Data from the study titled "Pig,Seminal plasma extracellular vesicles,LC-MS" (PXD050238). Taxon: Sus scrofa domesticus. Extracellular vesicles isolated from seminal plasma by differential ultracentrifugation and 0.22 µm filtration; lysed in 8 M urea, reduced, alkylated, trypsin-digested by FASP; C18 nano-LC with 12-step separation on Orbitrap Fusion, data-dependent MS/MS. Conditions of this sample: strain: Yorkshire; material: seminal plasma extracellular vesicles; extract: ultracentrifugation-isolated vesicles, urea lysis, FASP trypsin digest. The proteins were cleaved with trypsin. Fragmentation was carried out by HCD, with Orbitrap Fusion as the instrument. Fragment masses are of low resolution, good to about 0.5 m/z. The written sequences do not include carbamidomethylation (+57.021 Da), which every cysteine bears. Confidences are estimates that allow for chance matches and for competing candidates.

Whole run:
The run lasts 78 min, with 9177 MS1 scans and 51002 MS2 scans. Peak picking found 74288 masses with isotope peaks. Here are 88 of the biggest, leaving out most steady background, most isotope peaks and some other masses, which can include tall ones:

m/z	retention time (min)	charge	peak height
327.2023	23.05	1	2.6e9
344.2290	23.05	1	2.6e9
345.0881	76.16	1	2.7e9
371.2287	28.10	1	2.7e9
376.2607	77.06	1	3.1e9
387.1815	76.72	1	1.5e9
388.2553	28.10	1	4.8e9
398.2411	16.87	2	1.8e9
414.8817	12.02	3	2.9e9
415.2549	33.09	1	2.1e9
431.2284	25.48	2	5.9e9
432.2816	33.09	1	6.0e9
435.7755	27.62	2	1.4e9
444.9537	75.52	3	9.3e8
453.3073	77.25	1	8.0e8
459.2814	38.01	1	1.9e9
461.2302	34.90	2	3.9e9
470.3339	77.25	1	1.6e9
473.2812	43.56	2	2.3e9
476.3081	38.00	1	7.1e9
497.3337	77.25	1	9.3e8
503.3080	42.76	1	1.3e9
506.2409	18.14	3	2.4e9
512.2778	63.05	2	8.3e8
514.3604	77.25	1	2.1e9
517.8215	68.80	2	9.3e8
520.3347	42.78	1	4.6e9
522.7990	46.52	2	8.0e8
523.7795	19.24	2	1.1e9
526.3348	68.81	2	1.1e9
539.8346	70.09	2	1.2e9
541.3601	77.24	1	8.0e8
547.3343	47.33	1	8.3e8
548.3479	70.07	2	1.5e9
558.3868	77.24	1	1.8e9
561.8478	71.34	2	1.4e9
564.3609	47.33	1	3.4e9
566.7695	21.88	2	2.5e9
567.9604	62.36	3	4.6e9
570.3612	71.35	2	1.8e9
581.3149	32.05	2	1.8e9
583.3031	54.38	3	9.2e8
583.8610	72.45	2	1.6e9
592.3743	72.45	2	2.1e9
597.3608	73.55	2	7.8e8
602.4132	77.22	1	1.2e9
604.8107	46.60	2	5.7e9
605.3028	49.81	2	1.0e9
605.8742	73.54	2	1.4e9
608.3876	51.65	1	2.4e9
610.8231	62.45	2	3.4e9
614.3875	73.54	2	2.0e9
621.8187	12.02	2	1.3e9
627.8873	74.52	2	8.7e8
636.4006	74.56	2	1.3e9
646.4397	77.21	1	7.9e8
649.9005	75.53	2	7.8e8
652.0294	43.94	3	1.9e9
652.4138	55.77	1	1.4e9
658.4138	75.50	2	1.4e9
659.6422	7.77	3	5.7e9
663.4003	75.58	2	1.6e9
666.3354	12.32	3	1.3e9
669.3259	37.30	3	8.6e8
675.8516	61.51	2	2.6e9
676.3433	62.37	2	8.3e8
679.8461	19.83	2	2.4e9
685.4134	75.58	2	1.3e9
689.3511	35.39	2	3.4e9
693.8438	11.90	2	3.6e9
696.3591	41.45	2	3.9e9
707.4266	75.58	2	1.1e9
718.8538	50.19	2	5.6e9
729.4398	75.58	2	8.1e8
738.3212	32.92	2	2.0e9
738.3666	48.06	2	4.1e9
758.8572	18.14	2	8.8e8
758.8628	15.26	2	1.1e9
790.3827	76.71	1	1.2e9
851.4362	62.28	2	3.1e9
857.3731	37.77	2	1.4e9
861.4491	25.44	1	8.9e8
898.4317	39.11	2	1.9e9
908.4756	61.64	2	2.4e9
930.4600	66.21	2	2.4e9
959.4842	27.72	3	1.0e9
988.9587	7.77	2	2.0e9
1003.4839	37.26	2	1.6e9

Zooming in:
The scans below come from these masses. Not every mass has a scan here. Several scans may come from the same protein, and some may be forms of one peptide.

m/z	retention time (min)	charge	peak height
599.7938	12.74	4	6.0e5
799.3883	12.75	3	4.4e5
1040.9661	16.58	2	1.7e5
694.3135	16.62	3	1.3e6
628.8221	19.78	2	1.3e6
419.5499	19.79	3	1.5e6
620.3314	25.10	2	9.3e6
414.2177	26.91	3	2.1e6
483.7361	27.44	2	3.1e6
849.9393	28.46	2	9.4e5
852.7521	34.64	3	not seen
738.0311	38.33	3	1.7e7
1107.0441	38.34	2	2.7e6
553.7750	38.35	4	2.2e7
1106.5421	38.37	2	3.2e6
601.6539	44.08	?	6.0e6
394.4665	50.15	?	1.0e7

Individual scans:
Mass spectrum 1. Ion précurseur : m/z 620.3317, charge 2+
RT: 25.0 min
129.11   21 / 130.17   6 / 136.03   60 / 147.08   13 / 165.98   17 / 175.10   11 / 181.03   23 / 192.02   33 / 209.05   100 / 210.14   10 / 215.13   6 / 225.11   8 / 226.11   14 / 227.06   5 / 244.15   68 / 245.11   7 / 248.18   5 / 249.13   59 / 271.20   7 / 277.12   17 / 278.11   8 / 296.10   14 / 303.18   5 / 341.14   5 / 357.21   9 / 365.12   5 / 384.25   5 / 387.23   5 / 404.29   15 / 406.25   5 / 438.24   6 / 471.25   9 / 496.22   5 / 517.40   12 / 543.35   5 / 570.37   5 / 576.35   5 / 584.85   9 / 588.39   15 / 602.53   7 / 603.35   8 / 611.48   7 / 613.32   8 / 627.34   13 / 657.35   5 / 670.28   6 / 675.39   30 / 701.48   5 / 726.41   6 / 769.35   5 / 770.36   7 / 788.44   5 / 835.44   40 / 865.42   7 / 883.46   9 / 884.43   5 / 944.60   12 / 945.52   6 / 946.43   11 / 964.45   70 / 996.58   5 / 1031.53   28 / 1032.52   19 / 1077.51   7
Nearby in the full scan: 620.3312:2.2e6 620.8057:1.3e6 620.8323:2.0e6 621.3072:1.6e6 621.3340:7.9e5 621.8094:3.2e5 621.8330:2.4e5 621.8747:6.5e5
Putative peptide: AHSSMVGVNLPK
Match probability: 99%
Alternatives: nothing close
Assigned peaks: b2+ 209.05 | y2+ 244.15 | y10+ 1031.53 | a2+ 181.03 | y1-H2O+ 129.11 | y10+ isotope 1032.52 | y2-H2O+ 226.11 | b3+ 296.10 | y1+ 147.08 | y6+ 627.34 | y9+ 944.60 | y11++ 584.85 | y3+ 357.21 | b9+ 883.46 | y4+ 471.25 | b6+ 613.32 | b9-H2O+ 865.42 | parent-H2O++ 611.48 | y7+ 726.41 | y9+ isotope 945.52 | b7+ 670.28 | b8+ 769.35 | b4-H2O+ 365.12 | y5+ 570.37 | b5-H2O+ 496.22 | b9+ isotope 884.43 | b10+ 996.58

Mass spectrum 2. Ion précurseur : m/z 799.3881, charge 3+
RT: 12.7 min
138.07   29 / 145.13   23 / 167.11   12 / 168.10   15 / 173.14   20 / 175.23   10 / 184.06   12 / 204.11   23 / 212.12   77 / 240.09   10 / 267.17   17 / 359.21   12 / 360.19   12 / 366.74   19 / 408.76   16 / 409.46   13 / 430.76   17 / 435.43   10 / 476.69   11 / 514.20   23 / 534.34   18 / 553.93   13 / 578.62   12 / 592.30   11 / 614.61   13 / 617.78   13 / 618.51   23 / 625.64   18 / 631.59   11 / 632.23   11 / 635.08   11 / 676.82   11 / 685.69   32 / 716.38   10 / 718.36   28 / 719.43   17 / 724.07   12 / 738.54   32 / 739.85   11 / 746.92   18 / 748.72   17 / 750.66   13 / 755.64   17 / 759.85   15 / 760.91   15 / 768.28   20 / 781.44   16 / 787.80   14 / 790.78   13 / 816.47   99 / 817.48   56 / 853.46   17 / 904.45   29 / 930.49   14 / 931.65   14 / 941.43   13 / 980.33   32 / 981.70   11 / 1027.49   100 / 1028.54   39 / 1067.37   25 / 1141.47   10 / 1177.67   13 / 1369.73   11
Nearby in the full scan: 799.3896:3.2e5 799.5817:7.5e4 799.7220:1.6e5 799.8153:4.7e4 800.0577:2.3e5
Putative peptide: KEHASIDAQSGSGTPNPTTSASPR
Match probability: 90%
Alternatives: nothing close
Assigned peaks: y10+ 1027.49 | y8+ 816.47 | y8+ isotope 817.48 | y10+ isotope 1028.54 | b14++ 685.69 | b9+ 980.33 | b10+ 1067.37 | y6+ 618.51 | y10++ 514.20 | b10++ 534.34 | y8++ 408.76 | b7+ 781.44 | b19-H2O++ 931.65 | y9+ 930.49 | b16++ 790.78 | y7++ 360.19 | y3+ 359.21 | b14+ 1369.73 | b13++ 635.08 | b2-H2O+ 240.09 | y1+ 175.23

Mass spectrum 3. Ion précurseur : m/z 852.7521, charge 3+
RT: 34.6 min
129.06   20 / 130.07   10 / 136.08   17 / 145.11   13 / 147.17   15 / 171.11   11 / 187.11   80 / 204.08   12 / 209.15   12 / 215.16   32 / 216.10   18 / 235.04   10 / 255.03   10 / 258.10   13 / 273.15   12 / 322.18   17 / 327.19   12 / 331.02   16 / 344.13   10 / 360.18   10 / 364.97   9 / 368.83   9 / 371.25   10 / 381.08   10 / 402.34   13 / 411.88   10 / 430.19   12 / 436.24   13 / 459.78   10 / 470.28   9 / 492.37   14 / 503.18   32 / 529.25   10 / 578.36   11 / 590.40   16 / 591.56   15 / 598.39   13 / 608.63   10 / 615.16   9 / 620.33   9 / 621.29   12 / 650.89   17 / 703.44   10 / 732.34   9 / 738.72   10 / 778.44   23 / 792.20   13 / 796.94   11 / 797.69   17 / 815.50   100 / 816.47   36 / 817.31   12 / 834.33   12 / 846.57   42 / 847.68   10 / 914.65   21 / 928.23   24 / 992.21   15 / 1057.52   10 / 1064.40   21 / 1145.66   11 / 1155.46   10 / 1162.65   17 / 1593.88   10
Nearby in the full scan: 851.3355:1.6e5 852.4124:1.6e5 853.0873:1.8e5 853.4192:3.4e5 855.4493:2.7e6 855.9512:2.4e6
Putative peptide: DVSGAGSGAYVGGEGIQHVPQGSDLAK
Match probability: 90%
Alternatives: nothing close
Assigned peaks: y8+ 815.50 | a2+ 187.11 | y17++ 846.57 | y8+ isotope 816.47 | b2+ 215.16 | y18++ 928.23 | y9+ 914.65 | y22++ 1064.40 | y1-H2O+ 129.06 | imm. Y 136.08 | y11-NH3+ or y25-H2O++ 1162.65 | y6+ 590.40 | y20++ 992.21 | y1+ 147.17 | b5+ 430.19 | y16++ 796.94

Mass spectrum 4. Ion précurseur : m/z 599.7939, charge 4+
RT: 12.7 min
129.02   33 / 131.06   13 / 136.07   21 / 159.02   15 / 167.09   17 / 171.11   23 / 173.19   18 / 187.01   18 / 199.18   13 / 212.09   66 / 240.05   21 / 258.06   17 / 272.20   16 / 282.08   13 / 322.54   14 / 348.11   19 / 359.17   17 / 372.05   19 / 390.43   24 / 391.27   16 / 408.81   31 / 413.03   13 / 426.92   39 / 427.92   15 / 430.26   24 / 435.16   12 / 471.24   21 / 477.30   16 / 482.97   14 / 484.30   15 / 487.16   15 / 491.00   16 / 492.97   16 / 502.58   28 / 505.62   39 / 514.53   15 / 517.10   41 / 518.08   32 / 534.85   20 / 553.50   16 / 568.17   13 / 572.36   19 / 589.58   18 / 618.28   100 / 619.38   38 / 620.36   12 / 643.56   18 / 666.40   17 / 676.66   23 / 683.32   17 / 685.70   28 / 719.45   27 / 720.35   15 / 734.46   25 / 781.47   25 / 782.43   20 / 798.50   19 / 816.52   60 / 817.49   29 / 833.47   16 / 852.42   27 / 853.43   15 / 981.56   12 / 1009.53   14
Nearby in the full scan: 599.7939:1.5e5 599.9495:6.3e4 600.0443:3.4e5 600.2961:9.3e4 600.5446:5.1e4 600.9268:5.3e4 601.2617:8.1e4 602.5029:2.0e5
The same neutral mass as scan 2, at another charge and at about the same time. The peaks in common include that scan's b7+, b14++, y3+, y6+, y8+, y8++ and y10++.
Putative peptide: KEHASIDAQSGSGTPNPTTSASPR
Match probability: 99%
Alternatives: nothing close
Assigned peaks: y6+ 618.28 | y8+ 816.52 | y5+ 517.10 | b8++ 426.92 | y6+ isotope 619.38 | y8++ 408.81 | y8+ isotope 817.49 | b14++ 685.70 | b8+ 852.42 | y7+ 719.45 | b7+ 781.47 | y4+ 430.26 | y8-H2O+ 798.50 | b6+ 666.40 | y3+ 359.17 | b2+ 258.06 | b9++ 491.00 | y2+ 272.20 | y10++ 514.53 | y7+ isotope 720.35 | b8+ isotope 853.43 | y10-H2O+ 1009.53

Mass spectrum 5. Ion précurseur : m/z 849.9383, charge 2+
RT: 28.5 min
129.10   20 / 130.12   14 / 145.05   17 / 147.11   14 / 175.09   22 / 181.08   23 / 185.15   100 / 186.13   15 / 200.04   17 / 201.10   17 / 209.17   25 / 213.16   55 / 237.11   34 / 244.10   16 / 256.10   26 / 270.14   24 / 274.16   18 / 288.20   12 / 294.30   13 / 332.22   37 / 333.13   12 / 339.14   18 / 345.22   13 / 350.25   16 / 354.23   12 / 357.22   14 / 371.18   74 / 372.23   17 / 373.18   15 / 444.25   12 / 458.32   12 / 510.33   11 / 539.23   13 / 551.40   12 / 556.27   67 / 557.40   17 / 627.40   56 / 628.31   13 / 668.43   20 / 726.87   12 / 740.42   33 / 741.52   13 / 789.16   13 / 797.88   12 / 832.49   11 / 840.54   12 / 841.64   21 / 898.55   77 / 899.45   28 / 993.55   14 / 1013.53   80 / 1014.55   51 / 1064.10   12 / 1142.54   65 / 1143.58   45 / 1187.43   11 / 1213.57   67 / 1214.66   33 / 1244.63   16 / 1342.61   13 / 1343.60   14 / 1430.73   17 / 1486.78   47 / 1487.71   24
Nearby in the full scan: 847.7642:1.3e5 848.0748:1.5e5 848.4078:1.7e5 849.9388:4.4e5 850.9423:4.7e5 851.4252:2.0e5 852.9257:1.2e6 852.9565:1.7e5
Putative peptide: LVGSEAEDGTLAGQPVR
Match probability: 99%
Alternatives: nothing close
Assigned peaks: a2+ 185.15 | y10+ 1013.53 | y9+ 898.55 | y3+ 371.18 | y12+ 1213.57 | y5+ 556.27 | y11+ 1142.54 | y6+ 627.40 | b2+ 213.16 | y10+ isotope 1014.55 | y15+ 1486.78 | y7+ 740.42 | y12+ isotope 1214.66 | y9+ isotope 899.45 | y2-H2O+ 256.10 | b3+ 270.14 | y15+ isotope 1487.71 | y1+ 175.09 | b7-H2O+ 668.43 | y2+ 274.16 | b4-H2O+ 339.14 | y3+ isotope 372.23 | b4+ 357.22 | y7+ isotope 741.52 | b6-H2O+ 539.23 | y6+ isotope 628.31 | y13+ 1342.61 | y3-NH3+ 354.23 | a5+ 458.32

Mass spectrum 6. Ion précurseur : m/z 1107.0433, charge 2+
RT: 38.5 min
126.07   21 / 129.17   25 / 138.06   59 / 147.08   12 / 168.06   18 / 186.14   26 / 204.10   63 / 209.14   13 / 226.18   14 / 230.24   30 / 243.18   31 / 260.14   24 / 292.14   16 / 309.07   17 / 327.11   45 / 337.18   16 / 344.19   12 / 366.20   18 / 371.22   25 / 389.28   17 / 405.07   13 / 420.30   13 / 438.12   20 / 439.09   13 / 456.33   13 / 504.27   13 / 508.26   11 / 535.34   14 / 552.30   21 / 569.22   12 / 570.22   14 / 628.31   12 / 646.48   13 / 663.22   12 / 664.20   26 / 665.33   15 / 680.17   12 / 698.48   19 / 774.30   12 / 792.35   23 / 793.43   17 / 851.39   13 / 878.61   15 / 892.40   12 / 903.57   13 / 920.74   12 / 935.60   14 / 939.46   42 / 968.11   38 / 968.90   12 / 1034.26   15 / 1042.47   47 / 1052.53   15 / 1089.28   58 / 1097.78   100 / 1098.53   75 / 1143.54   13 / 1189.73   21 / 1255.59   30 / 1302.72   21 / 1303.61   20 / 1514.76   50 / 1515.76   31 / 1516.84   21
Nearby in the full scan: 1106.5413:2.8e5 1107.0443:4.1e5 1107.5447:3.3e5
Putative peptide: EPTQNKPDLHLFQCDEIK via the M+1 peak
Match probability: 99%
Alternatives: nothing close
Assigned peaks: parent-H2O++ 1097.78 | y12+ 1514.76 | y17++ 1042.47 | y7+ 939.46 | y12+ isotope 1515.76 | y2-NH3+ 243.18 | b11-H2O+ 1255.59 | y5+ 664.20 | y3-H2O+ 371.22 | y1-H2O+ 129.17 | y2+ 260.14 | y6+ 792.35 | y9+ 1189.73 | b5-H2O+ 552.30 | y10+ 1302.72 | y10+ isotope 1303.61 | b6+ 698.48 | y3+ 389.28 | y8+ 1052.53 | b5+ 570.22 | b10-NH3+ 1143.54 | y4+ 504.27 | b2-H2O+ 209.14 | b4+ 456.33 | y1+ 147.08 | b8-H2O+ 892.40

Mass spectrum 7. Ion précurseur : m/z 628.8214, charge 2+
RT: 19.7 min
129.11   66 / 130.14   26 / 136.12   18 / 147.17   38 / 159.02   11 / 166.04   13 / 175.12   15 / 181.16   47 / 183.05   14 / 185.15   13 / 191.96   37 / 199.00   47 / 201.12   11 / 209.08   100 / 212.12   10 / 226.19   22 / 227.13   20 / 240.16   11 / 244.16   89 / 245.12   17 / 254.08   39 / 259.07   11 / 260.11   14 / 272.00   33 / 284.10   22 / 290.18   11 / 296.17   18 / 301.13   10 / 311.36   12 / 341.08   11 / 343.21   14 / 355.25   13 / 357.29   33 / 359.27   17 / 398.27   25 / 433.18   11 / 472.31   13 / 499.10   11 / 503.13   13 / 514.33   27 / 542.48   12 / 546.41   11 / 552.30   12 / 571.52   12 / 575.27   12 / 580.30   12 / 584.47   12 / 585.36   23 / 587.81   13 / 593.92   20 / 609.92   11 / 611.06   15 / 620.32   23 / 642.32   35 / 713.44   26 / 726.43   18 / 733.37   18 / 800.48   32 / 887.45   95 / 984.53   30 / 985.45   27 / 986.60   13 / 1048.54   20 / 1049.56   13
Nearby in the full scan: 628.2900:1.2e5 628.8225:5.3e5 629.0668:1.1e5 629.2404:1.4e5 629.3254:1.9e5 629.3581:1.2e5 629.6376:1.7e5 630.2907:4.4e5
Relative to scan 1, this peptide measures about 16.98 Da heavier. Shared peaks include that scan's b2+, b3+, y1+, y2+ and y3+. Moved by the same mass: scan 1's y10+ to 1048.54.
Putative peptide: AHSSM[+15.9949]VGVN[+0.9840]LPK
Match probability: 85%
Alternatives: nothing close
Assigned peaks: b2+ 209.08 | y2+ 244.16 | y1-H2O+ 129.11 | a2+ 181.16 | y1+ 147.17 | y3+ 357.29 | y2-H2O+ 226.19 | y10+ 1048.54 | b3+ 296.17 | y10+ isotope 1049.56 | y4+ 472.31

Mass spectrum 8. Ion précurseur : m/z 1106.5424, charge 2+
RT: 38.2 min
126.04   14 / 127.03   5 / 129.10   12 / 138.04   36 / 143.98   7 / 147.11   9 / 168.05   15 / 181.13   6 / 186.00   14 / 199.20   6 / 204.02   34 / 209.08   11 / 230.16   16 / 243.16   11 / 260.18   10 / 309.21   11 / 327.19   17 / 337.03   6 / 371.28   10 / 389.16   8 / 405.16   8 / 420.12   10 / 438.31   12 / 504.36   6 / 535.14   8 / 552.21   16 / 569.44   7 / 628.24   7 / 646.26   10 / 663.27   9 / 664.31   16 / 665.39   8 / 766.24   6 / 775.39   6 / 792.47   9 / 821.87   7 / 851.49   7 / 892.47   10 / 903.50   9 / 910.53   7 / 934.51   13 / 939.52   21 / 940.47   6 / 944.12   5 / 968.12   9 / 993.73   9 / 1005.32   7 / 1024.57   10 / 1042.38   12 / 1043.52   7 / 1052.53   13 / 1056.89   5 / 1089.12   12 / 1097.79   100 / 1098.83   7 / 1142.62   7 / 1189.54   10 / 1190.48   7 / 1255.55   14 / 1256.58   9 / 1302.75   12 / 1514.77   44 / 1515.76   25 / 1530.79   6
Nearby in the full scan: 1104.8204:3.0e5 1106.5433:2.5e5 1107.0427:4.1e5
Putative peptide: EPTQNKPDLHLFQCDEIK
Match probability: 99%
Alternatives: nothing close
Assigned peaks: parent-H2O++ 1097.79 | y12+ 1514.77 | y12+ isotope 1515.76 | y7+ 939.52 | b5-H2O+ 552.21 | y5+ 664.31 | y8+ 1052.53 | y17++ 1042.38 | y1-H2O+ 129.10 | b4-H2O+ 438.31 | y10+ 1302.75 | b2-H2O+ 209.08 | y2-NH3+ 243.16 | b8-H2O+ 892.47 | y9+ 1189.54 | y3-H2O+ 371.28 | y5-H2O+ 646.26 | y2+ 260.18 | y6+ 792.47 | y16++ 993.73 | y1+ 147.11 | y5+ isotope 665.39 | y3+ 389.16 | b10-H2O+ 1142.62 | y13++ 821.87 | y9+ isotope 1190.48 | b8+ 910.53 | a2+ 199.20 | y7+ isotope 940.47 | y4+ 504.36 | b13-H2O+ 1530.79 | y6-NH3+ 775.39

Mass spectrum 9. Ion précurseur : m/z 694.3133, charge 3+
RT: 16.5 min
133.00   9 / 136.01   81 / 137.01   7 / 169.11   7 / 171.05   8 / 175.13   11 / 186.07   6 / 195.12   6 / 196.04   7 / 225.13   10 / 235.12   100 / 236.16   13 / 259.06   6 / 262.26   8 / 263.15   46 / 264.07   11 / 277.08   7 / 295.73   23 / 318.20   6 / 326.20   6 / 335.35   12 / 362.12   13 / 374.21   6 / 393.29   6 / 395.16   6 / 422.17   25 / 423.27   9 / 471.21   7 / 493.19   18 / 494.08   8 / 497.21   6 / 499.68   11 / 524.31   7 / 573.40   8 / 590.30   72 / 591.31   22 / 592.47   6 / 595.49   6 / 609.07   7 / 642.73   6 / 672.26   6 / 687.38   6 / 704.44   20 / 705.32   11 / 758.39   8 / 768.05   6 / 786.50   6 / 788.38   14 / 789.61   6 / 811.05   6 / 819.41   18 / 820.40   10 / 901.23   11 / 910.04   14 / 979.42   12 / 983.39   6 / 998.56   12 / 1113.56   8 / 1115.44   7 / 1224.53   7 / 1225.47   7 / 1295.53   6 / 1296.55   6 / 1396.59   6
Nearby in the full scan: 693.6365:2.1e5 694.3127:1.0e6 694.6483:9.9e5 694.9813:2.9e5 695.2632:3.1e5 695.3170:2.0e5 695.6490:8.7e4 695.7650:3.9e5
Putative peptide: YVVVSHTAGSTCDNPASCR
Match probability: 99%
Alternatives: nothing close
Assigned peaks: a2+ 235.12 | imm. Y 136.01 | y5+ 590.30 | b2+ 263.15 | y3+ 422.17 | y5++ 295.73 | y5+ isotope 591.31 | y6+ 704.44 | y7+ 819.41 | y4+ 493.19 | y17++ 910.04 | b3+ 362.12 | y8+ 979.42 | y2+ 335.35 | y1+ 175.13 | y6+ isotope 705.32 | y7+ isotope 820.40 | y3+ isotope 423.27 | y4+ isotope 494.08 | y11+ 1224.53 | y13+ 1396.59 | y2-NH3+ 318.20 | y6-NH3+ 687.38 | y12+ isotope 1296.55 | y12+ 1295.53 | b7+ 786.50 | y15++ 811.05

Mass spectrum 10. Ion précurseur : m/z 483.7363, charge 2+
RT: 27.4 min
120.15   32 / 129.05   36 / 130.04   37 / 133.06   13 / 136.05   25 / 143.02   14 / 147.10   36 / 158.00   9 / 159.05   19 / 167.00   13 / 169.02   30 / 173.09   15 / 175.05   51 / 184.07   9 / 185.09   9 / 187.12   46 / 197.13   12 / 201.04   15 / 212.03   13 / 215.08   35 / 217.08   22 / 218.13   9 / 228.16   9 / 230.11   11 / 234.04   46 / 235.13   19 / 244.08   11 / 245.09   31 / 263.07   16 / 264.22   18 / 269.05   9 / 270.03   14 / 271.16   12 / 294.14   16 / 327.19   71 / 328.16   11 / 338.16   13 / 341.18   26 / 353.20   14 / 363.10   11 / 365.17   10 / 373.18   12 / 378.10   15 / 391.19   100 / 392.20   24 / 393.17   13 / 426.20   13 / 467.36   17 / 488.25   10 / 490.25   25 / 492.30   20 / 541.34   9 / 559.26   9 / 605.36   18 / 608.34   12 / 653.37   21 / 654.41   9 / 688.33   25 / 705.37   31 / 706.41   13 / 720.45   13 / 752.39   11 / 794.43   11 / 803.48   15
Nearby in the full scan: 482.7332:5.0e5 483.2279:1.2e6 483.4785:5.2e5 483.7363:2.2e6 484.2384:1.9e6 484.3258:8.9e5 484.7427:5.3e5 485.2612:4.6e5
Putative peptide: VDFN[+0.9840]VPM[+15.9949]K
Match probability: 98%
Alternatives: nothing close
Assigned peaks: y3+ 391.19 | a2+ 187.12 | y1-NH3+ 130.04 | y1+ 147.10 | y1-H2O+ 129.05 | b2+ 215.08 | imm. F 120.15 | y4+ 490.25 | y3+ isotope 392.20 | y5+ 605.36 | y2+ 294.14 | y3-H2O+ 373.18 | b2-H2O+ 197.13 | y6+ 752.39 | b5-NH3+ 559.26

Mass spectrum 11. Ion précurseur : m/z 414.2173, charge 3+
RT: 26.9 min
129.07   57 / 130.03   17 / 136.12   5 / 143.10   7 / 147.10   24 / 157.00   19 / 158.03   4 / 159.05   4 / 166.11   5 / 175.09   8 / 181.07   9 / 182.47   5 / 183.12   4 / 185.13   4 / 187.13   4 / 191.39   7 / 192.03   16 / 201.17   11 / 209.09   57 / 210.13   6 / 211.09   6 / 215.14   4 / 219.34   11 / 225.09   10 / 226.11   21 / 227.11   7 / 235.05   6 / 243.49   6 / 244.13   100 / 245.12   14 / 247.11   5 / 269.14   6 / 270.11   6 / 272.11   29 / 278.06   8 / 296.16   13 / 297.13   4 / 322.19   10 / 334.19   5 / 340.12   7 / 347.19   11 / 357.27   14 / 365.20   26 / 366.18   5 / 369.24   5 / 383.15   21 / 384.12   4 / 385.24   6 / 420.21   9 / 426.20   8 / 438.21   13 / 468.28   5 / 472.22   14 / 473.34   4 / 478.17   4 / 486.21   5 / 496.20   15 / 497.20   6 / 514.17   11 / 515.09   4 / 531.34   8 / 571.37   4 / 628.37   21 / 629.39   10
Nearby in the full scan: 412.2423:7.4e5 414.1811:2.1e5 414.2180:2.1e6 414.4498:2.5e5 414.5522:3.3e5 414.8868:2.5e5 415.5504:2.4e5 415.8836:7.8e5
Compared with scan 1, the neutral mass is about 0.98 Da heavier. Shared peaks include that scan's b2+, b3+, y1+, y2+ and y3+.
Putative peptide: AHSSMVGVN[+0.9840]LPK
Match probability: 99%
Alternatives: nothing close
Assigned peaks: y2+ 244.13 | y1-H2O+ 129.07 | b2+ 209.09 | b4-H2O+ 365.20 | y1+ 147.10 | y2-H2O+ 226.11 | b4+ 383.15 | y6+ 628.37 | b4++ or b2-NH3+ 192.03 | b5-H2O+ 496.20 | y4+ 472.22 | y3+ 357.27 | b3+ 296.16 | b5+ 514.17 | y6+ isotope 629.39 | a2+ 181.07 | b3-H2O+ 278.06 | b5-H2O+ isotope 497.20 | b4-H2O+ isotope 366.18 | b5+ isotope 515.09 | y5+ 571.37 | b4+ isotope 384.12

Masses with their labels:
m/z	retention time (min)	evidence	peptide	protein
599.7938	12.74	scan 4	KEHASIDAQSGSGTPNPTTSASPR	NAD-dependent protein deacetylase sirtuin-2 (A0A4X1T1J8)
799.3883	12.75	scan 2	KEHASIDAQSGSGTPNPTTSASPR	NAD-dependent protein deacetylase sirtuin-2 (A0A4X1T1J8)
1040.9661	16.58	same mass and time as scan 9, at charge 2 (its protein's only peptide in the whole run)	YVVVSHTAGSTCDNPASCR	Peptidoglycan-recognition protein (A0A4X1W2B2) (rests on one peptide)
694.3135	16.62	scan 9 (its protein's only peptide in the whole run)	YVVVSHTAGSTCDNPASCR	Peptidoglycan-recognition protein (A0A4X1W2B2) (rests on one peptide)
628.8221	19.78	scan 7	AHSSM[+15.9949]VGVN[+0.9840]LPK	PGK1
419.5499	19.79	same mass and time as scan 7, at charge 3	AHSSM[+15.9949]VGVN[+0.9840]LPK	PGK1
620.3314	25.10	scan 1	AHSSMVGVNLPK	PGK1
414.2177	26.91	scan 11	AHSSMVGVN[+0.9840]LPK	PGK1
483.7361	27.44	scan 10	VDFN[+0.9840]VPM[+15.9949]K	PGK1 (or a close relative)
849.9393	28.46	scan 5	LVGSEAEDGTLAGQPVR	IRF3
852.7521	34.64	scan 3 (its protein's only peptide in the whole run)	DVSGAGSGAYVGGEGIQHVPQGSDLAK	GARIN3 (rests on one peptide)
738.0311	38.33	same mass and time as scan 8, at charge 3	EPTQNKPDLHLFQCDEIK	EPS8
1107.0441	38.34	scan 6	EPTQNKPDLHLFQCDEIK via the M+1 peak	EPS8
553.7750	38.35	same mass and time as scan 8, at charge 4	EPTQNKPDLHLFQCDEIK	EPS8
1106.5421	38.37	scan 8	EPTQNKPDLHLFQCDEIK	EPS8
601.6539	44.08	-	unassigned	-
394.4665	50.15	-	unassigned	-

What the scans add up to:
- Scans 1, 7, 10 and 11: 2 peptides of Phosphoglycerate kinase 1 (PGK1, Q7SIB7). These scans cover residues 23-30 and 172-183 of its 417 residues. 1 of the peptides could also come from a close relative.